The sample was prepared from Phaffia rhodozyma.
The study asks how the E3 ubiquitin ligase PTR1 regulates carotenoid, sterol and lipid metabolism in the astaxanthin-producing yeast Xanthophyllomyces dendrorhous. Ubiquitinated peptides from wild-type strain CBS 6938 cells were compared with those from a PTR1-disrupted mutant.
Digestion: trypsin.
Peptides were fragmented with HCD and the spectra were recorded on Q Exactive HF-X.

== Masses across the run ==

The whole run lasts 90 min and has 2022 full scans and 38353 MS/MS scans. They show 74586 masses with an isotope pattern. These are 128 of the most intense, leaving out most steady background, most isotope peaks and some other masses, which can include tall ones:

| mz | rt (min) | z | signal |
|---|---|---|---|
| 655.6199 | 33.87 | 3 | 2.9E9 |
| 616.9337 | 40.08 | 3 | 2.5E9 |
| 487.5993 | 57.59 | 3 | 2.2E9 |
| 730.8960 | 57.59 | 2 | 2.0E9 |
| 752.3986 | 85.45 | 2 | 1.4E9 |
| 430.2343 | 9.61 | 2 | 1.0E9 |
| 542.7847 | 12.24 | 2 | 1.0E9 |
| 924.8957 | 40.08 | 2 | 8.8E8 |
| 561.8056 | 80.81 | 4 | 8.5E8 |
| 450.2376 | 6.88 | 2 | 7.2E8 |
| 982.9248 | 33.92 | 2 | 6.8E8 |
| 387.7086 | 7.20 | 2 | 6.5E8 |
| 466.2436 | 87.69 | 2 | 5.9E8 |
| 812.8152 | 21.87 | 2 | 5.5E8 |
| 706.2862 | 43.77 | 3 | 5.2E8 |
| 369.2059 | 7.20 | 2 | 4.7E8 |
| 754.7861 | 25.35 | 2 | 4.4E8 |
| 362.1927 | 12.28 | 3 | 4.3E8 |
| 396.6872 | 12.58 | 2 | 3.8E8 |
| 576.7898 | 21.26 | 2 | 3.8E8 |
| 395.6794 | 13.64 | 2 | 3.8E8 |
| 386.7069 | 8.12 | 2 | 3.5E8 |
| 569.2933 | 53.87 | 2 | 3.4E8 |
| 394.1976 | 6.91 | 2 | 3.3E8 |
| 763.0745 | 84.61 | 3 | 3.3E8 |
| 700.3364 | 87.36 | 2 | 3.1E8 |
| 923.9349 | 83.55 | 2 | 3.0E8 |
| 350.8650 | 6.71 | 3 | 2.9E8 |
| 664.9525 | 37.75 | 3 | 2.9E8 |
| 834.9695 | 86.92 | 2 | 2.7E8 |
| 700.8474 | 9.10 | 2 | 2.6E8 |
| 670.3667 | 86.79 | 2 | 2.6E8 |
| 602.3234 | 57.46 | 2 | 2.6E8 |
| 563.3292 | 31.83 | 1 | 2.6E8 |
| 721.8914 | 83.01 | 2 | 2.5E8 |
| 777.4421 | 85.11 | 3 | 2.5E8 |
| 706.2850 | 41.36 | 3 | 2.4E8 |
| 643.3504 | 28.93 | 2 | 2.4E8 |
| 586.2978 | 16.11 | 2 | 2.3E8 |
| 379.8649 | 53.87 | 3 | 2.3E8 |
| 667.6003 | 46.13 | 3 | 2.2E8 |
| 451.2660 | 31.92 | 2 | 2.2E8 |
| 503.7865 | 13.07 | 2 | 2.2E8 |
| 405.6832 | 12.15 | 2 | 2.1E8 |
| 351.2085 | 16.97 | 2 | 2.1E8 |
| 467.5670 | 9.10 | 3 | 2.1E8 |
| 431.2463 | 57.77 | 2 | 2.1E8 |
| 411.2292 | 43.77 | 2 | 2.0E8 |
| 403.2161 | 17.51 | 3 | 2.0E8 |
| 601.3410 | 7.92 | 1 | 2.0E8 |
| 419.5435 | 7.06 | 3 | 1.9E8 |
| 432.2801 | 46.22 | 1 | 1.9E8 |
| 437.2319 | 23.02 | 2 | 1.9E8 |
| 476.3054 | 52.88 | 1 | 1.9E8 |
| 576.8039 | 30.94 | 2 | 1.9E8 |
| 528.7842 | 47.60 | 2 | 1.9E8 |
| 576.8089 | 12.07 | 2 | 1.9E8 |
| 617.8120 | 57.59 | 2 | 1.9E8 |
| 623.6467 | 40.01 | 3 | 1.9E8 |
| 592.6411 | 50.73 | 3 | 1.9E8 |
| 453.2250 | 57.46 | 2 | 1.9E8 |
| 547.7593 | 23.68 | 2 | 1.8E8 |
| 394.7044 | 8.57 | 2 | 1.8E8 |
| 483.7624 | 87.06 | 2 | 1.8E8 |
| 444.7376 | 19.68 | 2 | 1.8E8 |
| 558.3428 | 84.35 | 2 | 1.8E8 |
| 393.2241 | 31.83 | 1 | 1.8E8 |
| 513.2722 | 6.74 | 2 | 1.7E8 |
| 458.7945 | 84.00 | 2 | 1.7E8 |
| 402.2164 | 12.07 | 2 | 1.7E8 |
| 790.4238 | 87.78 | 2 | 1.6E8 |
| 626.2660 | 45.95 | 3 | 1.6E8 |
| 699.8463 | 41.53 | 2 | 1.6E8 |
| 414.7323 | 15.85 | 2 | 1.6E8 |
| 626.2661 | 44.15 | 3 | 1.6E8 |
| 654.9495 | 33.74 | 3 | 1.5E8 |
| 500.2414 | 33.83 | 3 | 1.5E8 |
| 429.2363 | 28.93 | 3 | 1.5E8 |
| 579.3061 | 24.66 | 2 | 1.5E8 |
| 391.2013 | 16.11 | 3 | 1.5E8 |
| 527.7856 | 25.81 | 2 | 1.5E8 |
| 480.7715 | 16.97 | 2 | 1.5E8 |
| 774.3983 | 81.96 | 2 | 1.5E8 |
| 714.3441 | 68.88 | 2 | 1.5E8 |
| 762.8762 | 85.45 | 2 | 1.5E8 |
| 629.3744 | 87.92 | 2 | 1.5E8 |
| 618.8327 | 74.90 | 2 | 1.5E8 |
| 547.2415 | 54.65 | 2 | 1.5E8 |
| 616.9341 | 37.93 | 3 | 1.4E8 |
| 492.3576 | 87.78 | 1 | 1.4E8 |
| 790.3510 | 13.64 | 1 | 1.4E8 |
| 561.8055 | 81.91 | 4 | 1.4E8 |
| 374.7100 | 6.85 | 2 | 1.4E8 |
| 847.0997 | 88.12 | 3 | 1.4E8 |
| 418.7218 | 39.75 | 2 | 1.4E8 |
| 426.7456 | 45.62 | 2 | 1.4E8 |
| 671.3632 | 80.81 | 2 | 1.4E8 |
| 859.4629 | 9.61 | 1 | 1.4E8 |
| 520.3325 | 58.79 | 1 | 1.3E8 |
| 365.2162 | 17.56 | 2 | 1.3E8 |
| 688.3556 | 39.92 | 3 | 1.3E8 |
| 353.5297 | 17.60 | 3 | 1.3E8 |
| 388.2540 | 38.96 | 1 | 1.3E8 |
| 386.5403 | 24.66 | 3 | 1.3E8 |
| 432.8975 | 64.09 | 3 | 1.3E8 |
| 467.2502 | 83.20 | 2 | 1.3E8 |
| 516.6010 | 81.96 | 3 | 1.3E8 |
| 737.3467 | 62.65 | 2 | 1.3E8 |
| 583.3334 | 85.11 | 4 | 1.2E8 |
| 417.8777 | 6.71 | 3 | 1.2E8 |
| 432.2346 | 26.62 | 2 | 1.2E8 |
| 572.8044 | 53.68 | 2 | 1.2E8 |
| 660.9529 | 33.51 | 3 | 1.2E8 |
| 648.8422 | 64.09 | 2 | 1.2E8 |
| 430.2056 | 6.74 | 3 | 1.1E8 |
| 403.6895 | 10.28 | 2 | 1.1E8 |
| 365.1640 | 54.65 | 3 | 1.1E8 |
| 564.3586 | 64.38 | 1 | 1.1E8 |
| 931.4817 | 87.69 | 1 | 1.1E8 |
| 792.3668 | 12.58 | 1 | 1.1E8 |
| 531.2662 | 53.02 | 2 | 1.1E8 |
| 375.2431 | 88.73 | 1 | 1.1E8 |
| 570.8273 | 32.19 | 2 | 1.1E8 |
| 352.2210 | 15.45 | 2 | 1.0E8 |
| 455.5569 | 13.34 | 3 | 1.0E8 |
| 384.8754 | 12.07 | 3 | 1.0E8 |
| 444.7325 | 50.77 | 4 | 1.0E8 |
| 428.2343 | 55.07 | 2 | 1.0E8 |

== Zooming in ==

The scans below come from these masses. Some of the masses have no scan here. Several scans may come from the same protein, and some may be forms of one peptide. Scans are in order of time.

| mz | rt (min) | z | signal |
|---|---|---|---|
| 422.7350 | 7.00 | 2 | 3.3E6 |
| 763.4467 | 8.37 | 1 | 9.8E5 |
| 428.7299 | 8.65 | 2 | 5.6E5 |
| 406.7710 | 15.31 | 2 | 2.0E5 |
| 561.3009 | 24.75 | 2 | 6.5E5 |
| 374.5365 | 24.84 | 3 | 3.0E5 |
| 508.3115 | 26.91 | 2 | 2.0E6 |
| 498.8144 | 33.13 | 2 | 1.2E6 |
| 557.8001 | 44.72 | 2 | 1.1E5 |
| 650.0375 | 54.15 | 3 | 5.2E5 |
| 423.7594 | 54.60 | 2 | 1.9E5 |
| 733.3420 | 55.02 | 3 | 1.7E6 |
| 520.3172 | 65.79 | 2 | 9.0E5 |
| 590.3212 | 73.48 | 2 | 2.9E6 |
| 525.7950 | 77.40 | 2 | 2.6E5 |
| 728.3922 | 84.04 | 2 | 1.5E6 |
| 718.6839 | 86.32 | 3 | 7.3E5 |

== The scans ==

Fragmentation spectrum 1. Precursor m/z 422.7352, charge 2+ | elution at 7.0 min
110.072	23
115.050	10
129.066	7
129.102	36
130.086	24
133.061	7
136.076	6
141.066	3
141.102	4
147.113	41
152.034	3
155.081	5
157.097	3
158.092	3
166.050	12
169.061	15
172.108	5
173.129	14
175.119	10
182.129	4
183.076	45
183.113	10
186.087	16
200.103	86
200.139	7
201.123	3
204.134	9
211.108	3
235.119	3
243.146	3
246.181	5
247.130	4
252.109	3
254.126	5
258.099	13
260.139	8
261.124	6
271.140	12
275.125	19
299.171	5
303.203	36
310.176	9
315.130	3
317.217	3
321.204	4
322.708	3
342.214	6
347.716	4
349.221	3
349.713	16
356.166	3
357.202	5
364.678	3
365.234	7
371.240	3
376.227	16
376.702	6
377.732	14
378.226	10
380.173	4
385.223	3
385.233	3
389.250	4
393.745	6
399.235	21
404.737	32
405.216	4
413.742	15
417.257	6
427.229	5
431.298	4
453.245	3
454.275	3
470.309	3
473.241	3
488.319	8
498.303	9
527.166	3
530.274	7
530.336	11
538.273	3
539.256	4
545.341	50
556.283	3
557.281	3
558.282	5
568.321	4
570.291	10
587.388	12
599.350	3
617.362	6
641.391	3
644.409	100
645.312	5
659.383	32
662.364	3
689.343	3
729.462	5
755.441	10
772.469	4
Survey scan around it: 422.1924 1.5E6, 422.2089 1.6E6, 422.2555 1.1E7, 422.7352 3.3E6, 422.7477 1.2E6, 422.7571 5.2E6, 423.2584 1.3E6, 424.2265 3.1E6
Assigned peaks: -
Rank 1: none found

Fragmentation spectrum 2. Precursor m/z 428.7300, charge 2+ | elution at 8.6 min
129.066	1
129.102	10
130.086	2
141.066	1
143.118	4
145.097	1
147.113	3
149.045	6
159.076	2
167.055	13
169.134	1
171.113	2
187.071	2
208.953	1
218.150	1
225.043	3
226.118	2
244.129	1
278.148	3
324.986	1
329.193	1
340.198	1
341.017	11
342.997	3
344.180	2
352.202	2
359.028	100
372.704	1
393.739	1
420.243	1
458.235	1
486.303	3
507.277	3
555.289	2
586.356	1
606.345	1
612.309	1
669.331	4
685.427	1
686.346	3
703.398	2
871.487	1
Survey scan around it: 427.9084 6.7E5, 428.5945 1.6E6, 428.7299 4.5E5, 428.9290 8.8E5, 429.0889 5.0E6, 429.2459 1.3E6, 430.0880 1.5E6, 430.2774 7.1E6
Assigned peaks: 147.113 y1; 218.150 y2; 686.346 y7; 171.113 b2; 129.102 y1-H2O; 130.086 y1-NH3; 669.331 y7-NH3; 143.118 a2
Rank 1: AVAANPDAK
Confidence: 40%
Source protein: ATP synthase subunit gamma (A0A0F7SJ90, Phaffia rhodozyma), if the peptide is right
Likely also present: KGVKPAPVSTTAK, charge 3, m/z 428.59; its peaks: 420.243 y4; 507.277 y5; 606.345 y6; 703.398 y7; 871.487 y9

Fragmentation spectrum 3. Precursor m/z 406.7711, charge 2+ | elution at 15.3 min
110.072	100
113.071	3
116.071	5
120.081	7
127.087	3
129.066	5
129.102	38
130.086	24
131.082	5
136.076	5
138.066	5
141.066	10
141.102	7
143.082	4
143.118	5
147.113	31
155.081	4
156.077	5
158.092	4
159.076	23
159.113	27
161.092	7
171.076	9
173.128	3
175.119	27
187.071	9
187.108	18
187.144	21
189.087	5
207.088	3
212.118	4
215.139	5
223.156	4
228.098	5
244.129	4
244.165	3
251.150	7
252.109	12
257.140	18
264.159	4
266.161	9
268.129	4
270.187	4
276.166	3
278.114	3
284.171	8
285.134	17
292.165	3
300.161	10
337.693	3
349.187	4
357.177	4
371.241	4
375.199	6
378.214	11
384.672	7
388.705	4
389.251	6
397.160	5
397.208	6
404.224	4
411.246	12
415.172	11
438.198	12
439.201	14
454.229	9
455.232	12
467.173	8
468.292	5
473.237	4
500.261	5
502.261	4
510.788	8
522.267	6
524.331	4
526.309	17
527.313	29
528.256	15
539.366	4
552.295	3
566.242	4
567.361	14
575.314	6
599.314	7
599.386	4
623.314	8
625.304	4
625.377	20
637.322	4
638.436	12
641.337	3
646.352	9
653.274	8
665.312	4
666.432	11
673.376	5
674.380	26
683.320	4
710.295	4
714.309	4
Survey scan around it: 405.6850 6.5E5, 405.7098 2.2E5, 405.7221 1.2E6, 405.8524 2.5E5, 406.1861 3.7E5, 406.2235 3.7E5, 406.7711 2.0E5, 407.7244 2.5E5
Assigned peaks: 147.113 y1; 215.139 b2; 371.241 b3; 468.292 b4; 567.361 b5; 666.432 b6; 129.102 y1-H2O; 130.086 y1-NH3; 187.144 a2; 539.366 a5; 638.436 a6
Rank 1: TLRPVVK
Confidence: 55%
Source protein: ATP synthase subunit gamma (A0A0F7SJ90, Phaffia rhodozyma), if the peptide is right

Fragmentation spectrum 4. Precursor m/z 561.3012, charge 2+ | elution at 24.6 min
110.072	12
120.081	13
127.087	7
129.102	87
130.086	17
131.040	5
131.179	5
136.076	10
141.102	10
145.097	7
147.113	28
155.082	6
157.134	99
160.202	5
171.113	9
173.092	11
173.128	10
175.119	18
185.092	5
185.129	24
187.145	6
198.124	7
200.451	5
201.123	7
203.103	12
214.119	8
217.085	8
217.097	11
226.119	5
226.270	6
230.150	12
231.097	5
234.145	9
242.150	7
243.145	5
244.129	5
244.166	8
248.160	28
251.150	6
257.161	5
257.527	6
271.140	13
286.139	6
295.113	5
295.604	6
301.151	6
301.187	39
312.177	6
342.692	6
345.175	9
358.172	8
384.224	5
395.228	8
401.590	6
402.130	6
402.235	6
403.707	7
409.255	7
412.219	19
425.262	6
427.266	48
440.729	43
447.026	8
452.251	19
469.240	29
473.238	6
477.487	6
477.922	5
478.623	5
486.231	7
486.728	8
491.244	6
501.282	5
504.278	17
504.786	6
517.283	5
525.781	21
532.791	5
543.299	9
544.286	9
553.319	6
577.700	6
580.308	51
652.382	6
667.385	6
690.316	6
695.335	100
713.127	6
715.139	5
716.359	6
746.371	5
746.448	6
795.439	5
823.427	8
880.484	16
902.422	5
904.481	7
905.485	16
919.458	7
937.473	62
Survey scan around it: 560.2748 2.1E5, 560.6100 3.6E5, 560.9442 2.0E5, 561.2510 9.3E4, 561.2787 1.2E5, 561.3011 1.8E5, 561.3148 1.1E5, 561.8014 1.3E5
Assigned peaks: 147.113 y1; 248.160 y2; 395.228 y3; 452.251 y4; 580.308 y6; 695.335 y7; 937.473 y8; 469.240 y8++; 525.781 y9++; 185.129 b2; 427.266 b3; 129.102 y1-H2O; 130.086 y1-NH3; 230.150 y2-H2O; 919.458 y8-H2O; 409.255 b3-H2O; 157.134 a2; 358.172 int K[GG]D; 486.231 int K[GG]DGA; 120.081 imm(F)
Rank 1: ALK[GG]DGAGFTK
Confidence: 99%
Source protein: ATP synthase subunit gamma (A0A0F7SJ90, Phaffia rhodozyma)

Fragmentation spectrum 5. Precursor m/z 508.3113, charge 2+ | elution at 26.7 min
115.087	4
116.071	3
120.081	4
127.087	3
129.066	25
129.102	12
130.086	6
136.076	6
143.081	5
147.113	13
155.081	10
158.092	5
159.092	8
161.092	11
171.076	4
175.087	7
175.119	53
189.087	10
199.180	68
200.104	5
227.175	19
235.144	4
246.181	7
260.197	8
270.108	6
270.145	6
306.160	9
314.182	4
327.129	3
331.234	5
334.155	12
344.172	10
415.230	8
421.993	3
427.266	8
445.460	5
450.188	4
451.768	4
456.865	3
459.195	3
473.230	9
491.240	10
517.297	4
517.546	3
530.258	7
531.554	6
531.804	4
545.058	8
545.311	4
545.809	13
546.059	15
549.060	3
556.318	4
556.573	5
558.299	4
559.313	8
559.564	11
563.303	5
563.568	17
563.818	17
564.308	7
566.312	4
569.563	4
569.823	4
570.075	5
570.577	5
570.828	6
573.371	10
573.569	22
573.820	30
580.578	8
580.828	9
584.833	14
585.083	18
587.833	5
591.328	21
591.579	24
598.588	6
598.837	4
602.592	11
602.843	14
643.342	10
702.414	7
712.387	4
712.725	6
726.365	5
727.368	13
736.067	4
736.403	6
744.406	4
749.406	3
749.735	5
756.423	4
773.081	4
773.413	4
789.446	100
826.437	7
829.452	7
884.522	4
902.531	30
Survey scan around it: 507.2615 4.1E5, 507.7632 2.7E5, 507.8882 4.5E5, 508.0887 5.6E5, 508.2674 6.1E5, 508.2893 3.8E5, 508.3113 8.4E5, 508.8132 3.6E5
Assigned peaks: 147.113 y1; 260.197 y2; 331.234 y3; 573.371 y4; 702.414 y5; 789.446 y6; 902.531 y7; 451.768 y7++; 227.175 b2; 756.423 b6; 129.102 y1-H2O; 130.086 y1-NH3; 884.522 y7-H2O; 199.180 a2; 427.266 int K[GG]AL; 530.258 int SEK[GG]A
Rank 1: ILSEK[GG]ALK
Confidence: 99%
Source protein: ATP synthase subunit gamma (A0A0F7SJ90, Phaffia rhodozyma)

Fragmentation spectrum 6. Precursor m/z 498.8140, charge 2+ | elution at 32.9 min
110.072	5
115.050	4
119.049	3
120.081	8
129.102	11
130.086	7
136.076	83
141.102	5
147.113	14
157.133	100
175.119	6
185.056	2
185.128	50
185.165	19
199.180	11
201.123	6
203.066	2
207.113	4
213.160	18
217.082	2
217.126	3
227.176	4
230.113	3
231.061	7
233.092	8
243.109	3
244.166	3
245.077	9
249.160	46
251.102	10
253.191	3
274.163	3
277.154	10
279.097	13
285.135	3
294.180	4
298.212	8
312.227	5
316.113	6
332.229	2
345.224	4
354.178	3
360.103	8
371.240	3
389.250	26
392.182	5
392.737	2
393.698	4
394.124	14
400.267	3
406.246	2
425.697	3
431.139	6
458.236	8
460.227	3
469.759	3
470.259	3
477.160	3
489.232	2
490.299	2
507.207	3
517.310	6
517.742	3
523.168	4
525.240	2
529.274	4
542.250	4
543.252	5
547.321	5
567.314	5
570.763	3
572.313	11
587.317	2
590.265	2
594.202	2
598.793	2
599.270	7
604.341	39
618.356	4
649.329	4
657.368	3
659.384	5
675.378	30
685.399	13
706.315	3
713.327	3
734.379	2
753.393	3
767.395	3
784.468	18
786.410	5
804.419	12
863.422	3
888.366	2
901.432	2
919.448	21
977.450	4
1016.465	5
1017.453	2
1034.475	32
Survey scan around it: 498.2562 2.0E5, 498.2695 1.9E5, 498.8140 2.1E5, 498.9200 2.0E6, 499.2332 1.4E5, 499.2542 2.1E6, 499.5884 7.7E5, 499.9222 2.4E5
Assigned peaks: 147.113 y1; 244.166 y2; 400.267 y3; 572.313 y5; 685.399 y6; 784.468 y7; 392.737 y7++; 213.160 b2; 312.227 b3; 129.102 y1-H2O; 130.086 y1-NH3; 185.165 a2; 490.299 precursor-NH3++
Rank 1: IVVLGDRPK
Confidence: 90%
Source protein: ATP synthase subunit gamma (A0A0F7SJ90, Phaffia rhodozyma)

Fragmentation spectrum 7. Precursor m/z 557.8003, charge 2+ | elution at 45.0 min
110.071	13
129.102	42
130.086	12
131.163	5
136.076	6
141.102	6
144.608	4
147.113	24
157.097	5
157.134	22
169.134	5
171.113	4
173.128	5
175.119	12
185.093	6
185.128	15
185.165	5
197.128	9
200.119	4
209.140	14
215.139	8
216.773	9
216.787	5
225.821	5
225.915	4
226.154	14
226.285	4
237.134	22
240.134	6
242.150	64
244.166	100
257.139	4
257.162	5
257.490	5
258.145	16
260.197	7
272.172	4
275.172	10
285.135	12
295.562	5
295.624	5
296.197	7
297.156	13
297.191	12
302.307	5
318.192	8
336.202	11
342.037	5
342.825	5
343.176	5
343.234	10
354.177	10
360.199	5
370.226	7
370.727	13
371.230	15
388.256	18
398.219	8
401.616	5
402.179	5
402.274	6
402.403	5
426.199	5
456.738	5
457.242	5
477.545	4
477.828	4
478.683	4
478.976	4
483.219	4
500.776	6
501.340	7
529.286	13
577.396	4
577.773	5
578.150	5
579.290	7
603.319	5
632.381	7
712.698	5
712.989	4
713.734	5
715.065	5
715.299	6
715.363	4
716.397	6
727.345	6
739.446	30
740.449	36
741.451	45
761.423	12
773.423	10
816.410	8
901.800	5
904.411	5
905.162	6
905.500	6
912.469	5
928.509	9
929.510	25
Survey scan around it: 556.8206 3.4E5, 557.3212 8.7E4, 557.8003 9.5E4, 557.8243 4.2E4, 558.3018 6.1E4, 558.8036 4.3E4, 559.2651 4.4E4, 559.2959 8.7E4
Assigned peaks: 147.113 y1; 275.172 y2; 388.256 y3; 501.340 y4; 632.381 y5; 761.423 y6; 354.177 b2; 483.219 b3; 727.345 b5; 129.102 y1-H2O; 130.086 y1-NH3; 257.162 y2-H2O; 258.145 y2-NH3; 371.230 y3-NH3
Rank 1: [Gln->pyro-Glu]-QK[GG]EMILQK
Confidence: 90%
Source protein: histone acetyltransferase (A0A0F7SH27, Phaffia rhodozyma)

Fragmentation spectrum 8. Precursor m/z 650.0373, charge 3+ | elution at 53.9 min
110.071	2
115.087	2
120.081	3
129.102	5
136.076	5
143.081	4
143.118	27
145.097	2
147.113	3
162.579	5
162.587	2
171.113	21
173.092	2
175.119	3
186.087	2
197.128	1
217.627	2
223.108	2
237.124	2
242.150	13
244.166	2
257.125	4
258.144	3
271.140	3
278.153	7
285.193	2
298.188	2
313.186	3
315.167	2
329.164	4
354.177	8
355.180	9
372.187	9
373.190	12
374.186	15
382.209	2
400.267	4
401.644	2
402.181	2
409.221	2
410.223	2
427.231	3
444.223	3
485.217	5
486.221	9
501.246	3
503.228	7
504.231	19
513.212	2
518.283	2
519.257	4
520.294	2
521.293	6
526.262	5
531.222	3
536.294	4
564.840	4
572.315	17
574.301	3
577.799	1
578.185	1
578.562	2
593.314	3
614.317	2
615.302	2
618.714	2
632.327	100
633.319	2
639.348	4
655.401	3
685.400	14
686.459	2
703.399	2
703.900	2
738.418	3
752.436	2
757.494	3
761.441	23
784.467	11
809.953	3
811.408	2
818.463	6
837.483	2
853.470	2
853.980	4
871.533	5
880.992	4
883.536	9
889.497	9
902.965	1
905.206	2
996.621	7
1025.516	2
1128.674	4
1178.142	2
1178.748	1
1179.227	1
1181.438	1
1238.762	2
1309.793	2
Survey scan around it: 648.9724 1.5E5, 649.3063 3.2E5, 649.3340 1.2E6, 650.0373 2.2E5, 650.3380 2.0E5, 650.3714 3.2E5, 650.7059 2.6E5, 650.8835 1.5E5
Against scan 6, the neutral mass is about 951.48 Da heavier. Recurring here: that scan's y1, y2, y3, y5, y6 and y7.
Assigned peaks: 147.113 y1; 244.166 y2; 400.267 y3; 572.315 y5; 685.400 y6; 784.467 y7; 883.536 y8; 996.621 y9; 1238.762 y10; 1309.793 y11; 655.401 y11++; 761.441 y13++; 818.463 y14++; 853.980 y15++; 889.497 y16++; 171.113 b2; 242.150 b3; 313.186 b4; 427.231 b5; 129.102 y1-H2O; 752.436 y13-H2O++; 809.953 y14-NH3++; 880.992 y16-NH3++; 409.221 b5-H2O; 143.118 a2; 285.193 a4; 257.125 int AAN; 354.177 int AANP; 526.262 int PDAK[GG]; 639.348 int PDAK[GG]I; 738.418 int PDAK[GG]IV
Rank 1: AVAANPDAK[GG]IVVLGDRPK
Confidence: 99%
Source protein: ATP synthase subunit gamma (A0A0F7SJ90, Phaffia rhodozyma)

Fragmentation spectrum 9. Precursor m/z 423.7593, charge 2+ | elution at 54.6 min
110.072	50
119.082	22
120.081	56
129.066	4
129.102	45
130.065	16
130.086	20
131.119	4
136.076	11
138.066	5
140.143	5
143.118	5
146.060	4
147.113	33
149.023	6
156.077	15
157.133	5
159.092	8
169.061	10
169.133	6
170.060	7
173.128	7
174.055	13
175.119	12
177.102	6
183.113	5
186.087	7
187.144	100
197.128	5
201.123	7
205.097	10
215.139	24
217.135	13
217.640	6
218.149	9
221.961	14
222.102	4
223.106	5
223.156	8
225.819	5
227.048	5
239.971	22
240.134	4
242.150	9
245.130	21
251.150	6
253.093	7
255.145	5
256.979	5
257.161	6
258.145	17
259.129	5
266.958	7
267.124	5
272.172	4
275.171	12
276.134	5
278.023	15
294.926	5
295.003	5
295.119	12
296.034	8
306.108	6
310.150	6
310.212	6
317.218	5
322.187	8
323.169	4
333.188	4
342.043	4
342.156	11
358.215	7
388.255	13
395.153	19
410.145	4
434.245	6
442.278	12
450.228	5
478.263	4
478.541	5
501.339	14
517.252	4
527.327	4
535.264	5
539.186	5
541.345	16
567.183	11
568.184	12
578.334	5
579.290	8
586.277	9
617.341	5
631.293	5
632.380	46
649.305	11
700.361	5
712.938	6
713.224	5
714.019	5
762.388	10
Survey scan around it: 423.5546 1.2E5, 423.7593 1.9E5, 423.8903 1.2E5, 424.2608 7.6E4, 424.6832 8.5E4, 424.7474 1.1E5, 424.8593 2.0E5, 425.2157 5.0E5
Assigned peaks: 147.113 y1; 275.171 y2; 388.255 y3; 501.339 y4; 632.380 y5; 215.139 b2; 129.102 y1-H2O; 130.086 y1-NH3; 257.161 y2-H2O; 258.145 y2-NH3; 197.128 b2-H2O; 187.144 a2; 358.215 int LML
Rank 1: TLMLIQK
Confidence: 90%
Source protein: Peroxisomal membrane protein 4 (PEX4, A0A1I9Q735, Phaffia rhodozyma)

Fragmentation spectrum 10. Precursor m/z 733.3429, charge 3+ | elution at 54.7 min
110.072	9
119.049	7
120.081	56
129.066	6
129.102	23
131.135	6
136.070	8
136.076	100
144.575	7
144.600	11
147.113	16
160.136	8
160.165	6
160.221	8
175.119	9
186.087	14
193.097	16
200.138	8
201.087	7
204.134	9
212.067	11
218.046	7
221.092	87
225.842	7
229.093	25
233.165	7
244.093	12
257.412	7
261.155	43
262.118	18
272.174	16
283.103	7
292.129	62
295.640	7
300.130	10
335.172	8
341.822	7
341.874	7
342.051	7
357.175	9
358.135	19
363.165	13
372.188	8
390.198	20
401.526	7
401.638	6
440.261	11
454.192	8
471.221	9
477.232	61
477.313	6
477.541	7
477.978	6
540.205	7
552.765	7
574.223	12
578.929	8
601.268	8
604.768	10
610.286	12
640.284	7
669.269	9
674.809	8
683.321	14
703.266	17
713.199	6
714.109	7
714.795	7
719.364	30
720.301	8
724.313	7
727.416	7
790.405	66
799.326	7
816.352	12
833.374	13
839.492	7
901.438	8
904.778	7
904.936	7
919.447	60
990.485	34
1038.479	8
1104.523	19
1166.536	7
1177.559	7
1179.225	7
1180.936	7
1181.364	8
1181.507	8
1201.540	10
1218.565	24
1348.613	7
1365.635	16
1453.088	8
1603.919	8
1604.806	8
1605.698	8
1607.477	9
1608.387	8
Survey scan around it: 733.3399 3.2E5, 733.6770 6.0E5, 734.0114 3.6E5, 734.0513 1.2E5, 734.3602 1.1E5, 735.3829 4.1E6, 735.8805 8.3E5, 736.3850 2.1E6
Assigned peaks: 147.113 y1; 204.134 y2; 261.155 y3; 390.198 y4; 477.232 y5; 719.364 y6; 790.405 y7; 919.447 y8; 990.485 y9; 1104.523 y10; 552.765 y10++; 1218.565 y11; 1365.635 y12; 683.321 y12++; 221.092 b2; 292.129 b3; 363.165 b4; 720.301 b7; 833.374 b8; 129.102 y1-H2O; 372.188 y4-H2O; 901.438 y8-H2O; 1201.540 y11-NH3; 601.268 y11-NH3++; 1348.613 y12-NH3; 674.809 y12-NH3++; 574.223 b6-NH3; 703.266 b7-NH3; 816.352 b8-NH3; 193.097 a2; 335.172 a4; 129.066 int GA; 186.087 int AN; 201.087 int AE; 229.093 int NN; 244.093 int NE; 262.118 int FN; 300.130 int ANN; 357.175 int NEL; 358.135 int NNE; 471.221 int NNEL; 120.081 imm(F); 136.076 imm(Y)
Rank 1: YGAANNELFNNAEAK[GG]SEGGK
Confidence: 99%
Source protein: ATP synthase subunit gamma (A0A0F7SJ90, Phaffia rhodozyma)

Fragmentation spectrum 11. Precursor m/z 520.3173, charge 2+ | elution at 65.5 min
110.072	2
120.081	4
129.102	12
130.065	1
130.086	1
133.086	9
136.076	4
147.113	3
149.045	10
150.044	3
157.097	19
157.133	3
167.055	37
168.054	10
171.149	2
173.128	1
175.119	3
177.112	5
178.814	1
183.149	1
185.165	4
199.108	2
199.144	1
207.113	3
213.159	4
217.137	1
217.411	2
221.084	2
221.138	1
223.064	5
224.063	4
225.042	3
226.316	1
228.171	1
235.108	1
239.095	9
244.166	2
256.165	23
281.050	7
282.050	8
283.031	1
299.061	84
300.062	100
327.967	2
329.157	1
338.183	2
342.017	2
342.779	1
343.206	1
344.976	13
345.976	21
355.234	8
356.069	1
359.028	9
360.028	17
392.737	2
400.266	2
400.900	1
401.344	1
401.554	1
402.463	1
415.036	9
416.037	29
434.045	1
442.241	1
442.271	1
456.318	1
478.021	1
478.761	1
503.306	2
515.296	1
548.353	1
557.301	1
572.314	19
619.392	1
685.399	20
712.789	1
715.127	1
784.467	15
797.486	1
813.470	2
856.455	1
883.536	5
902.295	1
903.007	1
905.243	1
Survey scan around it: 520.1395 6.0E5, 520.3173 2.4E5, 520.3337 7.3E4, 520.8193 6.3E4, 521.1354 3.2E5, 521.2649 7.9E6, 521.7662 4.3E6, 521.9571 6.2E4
Against scan 6, this peptide measures about 43.01 Da heavier. The peaks in common include that scan's y1, y2, y3, y5, y6, y7 and y7++. Shifted by that mass: scan 6's b2 to 256.165, b3 to 355.234.
Assigned peaks: 147.113 y1; 244.166 y2; 400.266 y3; 515.296 y4; 572.314 y5; 685.399 y6; 343.206 y6++; 784.467 y7; 392.737 y7++; 883.536 y8; 442.271 y8++; 157.097 b1; 256.165 b2; 355.234 b3; 130.086 y1-NH3; 129.102 a1; 228.171 a2; 329.157 int GDR; 442.241 int LGDR
Rank 1: [Carbamyl]-IVVLGDRPK
Confidence: 85%
Source protein: ATP synthase subunit gamma (A0A0F7SJ90, Phaffia rhodozyma)

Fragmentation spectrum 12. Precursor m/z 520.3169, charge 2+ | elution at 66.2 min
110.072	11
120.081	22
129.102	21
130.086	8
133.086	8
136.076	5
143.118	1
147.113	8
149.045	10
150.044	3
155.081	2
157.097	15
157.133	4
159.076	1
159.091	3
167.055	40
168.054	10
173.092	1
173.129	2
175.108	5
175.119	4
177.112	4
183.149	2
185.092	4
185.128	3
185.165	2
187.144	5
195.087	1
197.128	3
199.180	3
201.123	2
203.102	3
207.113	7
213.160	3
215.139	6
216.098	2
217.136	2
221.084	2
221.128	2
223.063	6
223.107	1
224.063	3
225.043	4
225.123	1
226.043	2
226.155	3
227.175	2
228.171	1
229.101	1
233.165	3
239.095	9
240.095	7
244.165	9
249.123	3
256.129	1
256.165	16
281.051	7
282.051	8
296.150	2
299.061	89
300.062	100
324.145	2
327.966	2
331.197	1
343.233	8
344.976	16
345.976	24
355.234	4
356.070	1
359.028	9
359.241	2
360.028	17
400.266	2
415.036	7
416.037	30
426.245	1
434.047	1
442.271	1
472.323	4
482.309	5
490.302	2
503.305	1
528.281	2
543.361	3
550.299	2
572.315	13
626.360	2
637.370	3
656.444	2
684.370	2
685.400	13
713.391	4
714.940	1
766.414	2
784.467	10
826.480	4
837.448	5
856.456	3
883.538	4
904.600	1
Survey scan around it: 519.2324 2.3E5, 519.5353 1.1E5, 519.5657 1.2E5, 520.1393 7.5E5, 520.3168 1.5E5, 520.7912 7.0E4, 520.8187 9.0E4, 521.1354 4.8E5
The same precursor as scan 11. The peaks in common include scan 11's y1, y2, y3, y5, y6, y7, y8 and y8++.
Assigned peaks: 147.113 y1; 244.165 y2; 400.266 y3; 572.315 y5; 685.400 y6; 784.467 y7; 883.538 y8; 442.271 y8++; 157.097 b1; 256.165 b2; 355.234 b3; 130.086 y1-NH3; 226.155 y2-H2O; 129.102 a1; 228.171 a2
Rank 1: [Carbamyl]-IVVLGDRPK
Confidence: 85%
Source protein: ATP synthase subunit gamma (A0A0F7SJ90, Phaffia rhodozyma)

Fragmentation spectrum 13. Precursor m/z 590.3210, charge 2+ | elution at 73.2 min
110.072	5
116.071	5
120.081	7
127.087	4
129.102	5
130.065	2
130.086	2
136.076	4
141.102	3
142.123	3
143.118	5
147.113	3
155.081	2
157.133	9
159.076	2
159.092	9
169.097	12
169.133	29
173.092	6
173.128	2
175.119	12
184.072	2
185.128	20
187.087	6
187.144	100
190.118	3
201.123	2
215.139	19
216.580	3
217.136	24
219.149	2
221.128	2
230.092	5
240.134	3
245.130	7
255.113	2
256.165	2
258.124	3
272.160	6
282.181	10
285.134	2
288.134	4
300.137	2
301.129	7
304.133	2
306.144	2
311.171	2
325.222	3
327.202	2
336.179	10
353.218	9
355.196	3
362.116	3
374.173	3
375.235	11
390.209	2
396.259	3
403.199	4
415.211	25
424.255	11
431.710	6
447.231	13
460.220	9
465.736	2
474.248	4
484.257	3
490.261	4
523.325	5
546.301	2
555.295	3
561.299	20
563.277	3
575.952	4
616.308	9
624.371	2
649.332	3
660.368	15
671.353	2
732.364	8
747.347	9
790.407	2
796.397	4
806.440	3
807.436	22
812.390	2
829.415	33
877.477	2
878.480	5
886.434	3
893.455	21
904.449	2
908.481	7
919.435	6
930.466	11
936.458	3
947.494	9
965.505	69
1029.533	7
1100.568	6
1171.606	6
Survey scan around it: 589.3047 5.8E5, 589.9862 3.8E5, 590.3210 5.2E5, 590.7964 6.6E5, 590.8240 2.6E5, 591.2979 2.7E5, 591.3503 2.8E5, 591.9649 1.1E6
Assigned peaks: 175.119 y1; 375.235 y3; 490.261 y4; 561.299 y5; 660.368 y6; 807.436 y7; 908.481 y8; 965.505 y9; 215.139 b2; 272.160 b3; 790.407 y7-NH3; 947.494 y9-H2O; 474.248 y9-H2O++; 355.196 b4-H2O; 187.144 a2; 288.134 int GTF-H2O; 306.144 int GTF; 120.081 imm(F)
Rank 1: TIGTFVADTVR
Confidence: 99%
Source protein: Predicted hydrolases of HD superfamily (A0A0F7SG84, Phaffia rhodozyma)

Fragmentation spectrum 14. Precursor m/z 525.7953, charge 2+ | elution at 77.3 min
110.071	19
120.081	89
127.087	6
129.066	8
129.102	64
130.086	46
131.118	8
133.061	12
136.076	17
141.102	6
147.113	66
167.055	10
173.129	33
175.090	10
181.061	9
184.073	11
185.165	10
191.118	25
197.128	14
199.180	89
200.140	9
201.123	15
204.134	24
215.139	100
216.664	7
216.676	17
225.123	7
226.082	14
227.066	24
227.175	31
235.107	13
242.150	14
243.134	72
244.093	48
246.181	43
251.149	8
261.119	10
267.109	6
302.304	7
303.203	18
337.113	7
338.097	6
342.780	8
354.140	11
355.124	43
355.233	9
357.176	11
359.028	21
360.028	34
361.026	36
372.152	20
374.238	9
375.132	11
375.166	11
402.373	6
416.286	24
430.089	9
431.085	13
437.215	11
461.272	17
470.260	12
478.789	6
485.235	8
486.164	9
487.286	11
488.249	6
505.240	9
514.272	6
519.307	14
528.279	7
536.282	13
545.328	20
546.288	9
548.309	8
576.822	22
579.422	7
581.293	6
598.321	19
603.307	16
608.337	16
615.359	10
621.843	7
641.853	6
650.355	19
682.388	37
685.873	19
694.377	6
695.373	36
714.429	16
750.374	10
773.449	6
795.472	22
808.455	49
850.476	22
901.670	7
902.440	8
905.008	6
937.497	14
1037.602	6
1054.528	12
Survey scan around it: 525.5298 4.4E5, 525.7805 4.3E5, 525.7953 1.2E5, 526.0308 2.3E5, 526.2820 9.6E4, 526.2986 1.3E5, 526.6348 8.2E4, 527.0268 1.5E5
Assigned peaks: 147.113 y1; 204.134 y2; 303.203 y3; 374.238 y4; 461.272 y5; 608.337 y6; 695.373 y7; 808.455 y8; 937.497 y9; 243.134 b2; 129.102 y1-H2O; 130.086 y1-NH3; 225.123 b2-H2O; 215.139 a2; 120.081 imm(F)
Rank 1: LELSFSAVGK
Confidence: 99%
Source protein: ATP synthase subunit gamma (A0A0F7SJ90, Phaffia rhodozyma)

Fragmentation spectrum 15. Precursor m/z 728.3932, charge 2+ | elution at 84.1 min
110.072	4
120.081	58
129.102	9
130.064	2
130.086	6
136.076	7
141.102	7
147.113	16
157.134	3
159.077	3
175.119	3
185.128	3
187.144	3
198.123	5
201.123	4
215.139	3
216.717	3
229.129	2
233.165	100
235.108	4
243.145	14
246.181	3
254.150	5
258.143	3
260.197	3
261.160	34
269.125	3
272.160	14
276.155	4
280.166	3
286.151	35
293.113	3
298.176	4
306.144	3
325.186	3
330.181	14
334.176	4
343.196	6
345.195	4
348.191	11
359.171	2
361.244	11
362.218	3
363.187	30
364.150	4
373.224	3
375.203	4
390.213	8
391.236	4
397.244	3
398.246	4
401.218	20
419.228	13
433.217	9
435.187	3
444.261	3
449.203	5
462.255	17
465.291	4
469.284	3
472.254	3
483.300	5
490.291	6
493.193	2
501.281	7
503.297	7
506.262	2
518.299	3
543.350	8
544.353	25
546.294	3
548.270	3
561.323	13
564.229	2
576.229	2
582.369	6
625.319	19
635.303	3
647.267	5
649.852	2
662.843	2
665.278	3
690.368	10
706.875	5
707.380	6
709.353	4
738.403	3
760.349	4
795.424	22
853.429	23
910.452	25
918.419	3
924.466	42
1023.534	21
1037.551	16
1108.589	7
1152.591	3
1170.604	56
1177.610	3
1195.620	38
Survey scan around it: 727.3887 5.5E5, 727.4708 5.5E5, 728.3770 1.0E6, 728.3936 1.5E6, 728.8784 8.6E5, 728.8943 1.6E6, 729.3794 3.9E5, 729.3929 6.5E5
Assigned peaks: 147.113 y1; 260.197 y2; 361.244 y3; 490.291 y4; 561.323 y5; 690.368 y6; 853.429 y7; 924.466 y8; 1037.551 y9; 1108.589 y10; 1195.620 y11; 261.160 b2; 348.191 b3; 419.228 b4; 129.102 y1-H2O; 130.086 y1-NH3; 1177.610 y11-H2O; 330.181 b3-H2O; 401.218 b4-H2O; 233.165 a2; 391.236 a4; 157.134 int AI-CO; 159.077 int SA; 185.128 int AI; 187.144 int TI-CO; 201.123 int IS; 215.139 int TI; 235.108 int AY; 254.150 int ISA-H2O; 272.160 int ISA; 293.113 int YE; 343.196 int SAIA; 364.150 int AYE; 435.187 int AYEA; 493.193 int YEAE; 120.081 imm(F); 136.076 imm(Y)
Rank 1: FISAIAYEAETIK
Confidence: 99%
Source protein: ATP synthase subunit gamma (A0A0F7SJ90, Phaffia rhodozyma)

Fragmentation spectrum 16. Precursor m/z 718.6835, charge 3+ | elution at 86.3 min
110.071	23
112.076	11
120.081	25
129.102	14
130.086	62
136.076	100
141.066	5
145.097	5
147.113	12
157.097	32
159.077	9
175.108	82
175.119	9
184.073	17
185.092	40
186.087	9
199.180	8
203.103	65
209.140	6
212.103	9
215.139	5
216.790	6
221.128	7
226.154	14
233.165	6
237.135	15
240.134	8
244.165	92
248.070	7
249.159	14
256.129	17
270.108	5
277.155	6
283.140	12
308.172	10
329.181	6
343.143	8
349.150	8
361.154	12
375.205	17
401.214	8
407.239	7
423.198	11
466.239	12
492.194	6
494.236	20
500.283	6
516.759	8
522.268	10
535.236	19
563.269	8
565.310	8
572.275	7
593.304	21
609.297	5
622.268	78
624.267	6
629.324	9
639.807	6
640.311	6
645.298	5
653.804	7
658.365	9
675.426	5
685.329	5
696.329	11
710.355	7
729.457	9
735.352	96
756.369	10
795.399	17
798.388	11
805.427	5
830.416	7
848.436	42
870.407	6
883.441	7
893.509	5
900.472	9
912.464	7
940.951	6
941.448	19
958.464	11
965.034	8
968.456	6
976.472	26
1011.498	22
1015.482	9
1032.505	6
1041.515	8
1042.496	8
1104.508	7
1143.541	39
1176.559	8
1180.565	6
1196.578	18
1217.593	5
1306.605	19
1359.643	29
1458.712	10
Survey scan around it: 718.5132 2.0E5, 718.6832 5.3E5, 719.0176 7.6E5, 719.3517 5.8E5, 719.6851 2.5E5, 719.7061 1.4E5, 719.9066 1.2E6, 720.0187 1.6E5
Assigned peaks: 147.113 y1; 244.165 y2; 375.205 y3; 535.236 y4; 622.268 y5; 735.352 y6; 848.436 y7; 1011.498 y8; 1196.578 y10; 1359.643 y11; 1458.712 y12; 798.388 y13++; 883.441 y15++; 940.951 y16++; 976.472 y17++; 203.103 b2; 696.329 b7; 795.399 b8; 958.464 b9; 1015.482 b10; 1143.541 b11; 572.275 b11++; 1306.605 b12; 653.804 b12++; 710.355 b13++; 129.102 y1-H2O; 130.086 y1-NH3; 226.154 y2-H2O; 185.092 b2-H2O; 256.129 b3-H2O; 563.269 b11-H2O++; 645.298 b12-NH3++; 175.108 a2; 186.087 int GQ; 209.140 int HV-CO; 237.135 int HV; 248.070 int SC[Carbamidomethyl]; 249.159 int YL-CO; 277.155 int YL; 308.172 int GLH; 343.143 int LSC[Carbamidomethyl]-H2O; 349.150 int YGQ; 361.154 int LSC[Carbamidomethyl]; 407.239 int GLHV; 423.198 int DGLH; 492.194 int LSC[Carbamidomethyl]M; 110.071 imm(H); 136.076 imm(Y)
Rank 1: TTADGLHVYGQYLLSC[Carbamidomethyl]MPK
Confidence: 99%
Source protein: Nadh-ubiquinone oxidoreductase 304 kDa subunit (A0A0F7SWK5, Phaffia rhodozyma)

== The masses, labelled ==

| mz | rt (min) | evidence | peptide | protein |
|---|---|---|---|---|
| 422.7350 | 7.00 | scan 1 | unknown | - |
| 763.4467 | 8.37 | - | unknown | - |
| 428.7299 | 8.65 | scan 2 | AVAANPDAK (only a guess) | ATP synthase subunit gamma (A0A0F7SJ90), if the peptide is right |
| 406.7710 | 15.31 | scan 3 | TLRPVVK (uncertain) | ATP synthase subunit gamma (A0A0F7SJ90), if the peptide is right |
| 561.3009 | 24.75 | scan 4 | ALK[GG]DGAGFTK | ATP synthase subunit gamma (A0A0F7SJ90) |
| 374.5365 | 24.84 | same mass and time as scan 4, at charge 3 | ALK[GG]DGAGFTK | ATP synthase subunit gamma (A0A0F7SJ90) |
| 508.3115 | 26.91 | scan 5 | ILSEK[GG]ALK | ATP synthase subunit gamma (A0A0F7SJ90) |
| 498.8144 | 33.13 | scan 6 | IVVLGDRPK | ATP synthase subunit gamma (A0A0F7SJ90) |
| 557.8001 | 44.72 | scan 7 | [Gln->pyro-Glu]-QK[GG]EMILQK | histone acetyltransferase (A0A0F7SH27) |
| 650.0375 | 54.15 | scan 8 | AVAANPDAK[GG]IVVLGDRPK | ATP synthase subunit gamma (A0A0F7SJ90) |
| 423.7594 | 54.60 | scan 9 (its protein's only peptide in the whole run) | TLMLIQK | PEX4 (rests on one peptide) |
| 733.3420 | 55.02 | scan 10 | YGAANNELFNNAEAK[GG]SEGGK | ATP synthase subunit gamma (A0A0F7SJ90) |
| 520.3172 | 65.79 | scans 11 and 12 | [Carbamyl]-IVVLGDRPK | ATP synthase subunit gamma (A0A0F7SJ90) |
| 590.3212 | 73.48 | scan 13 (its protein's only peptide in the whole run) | TIGTFVADTVR | Predicted hydrolases of HD superfamily (A0A0F7SG84) (rests on one peptide) |
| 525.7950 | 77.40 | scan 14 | LELSFSAVGK | ATP synthase subunit gamma (A0A0F7SJ90) |
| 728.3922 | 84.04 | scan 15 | FISAIAYEAETIK | ATP synthase subunit gamma (A0A0F7SJ90) |
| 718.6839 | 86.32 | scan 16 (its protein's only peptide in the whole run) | TTADGLHVYGQYLLSC[Carbamidomethyl]MPK | Nadh-ubiquinone oxidoreductase 304 kDa subunit (A0A0F7SWK5) (rests on one peptide) |

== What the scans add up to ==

- Scans 4, 5, 6, 8, 10, 11, 12, 14 and 15: 7 peptides of ATP synthase subunit gamma (A0A0F7SJ90, Phaffia rhodozyma). These scans cover residues 72-91, 118-135, 146-155 and 187-214 of its 293 residues. Scans 2 and 3 may belong here too.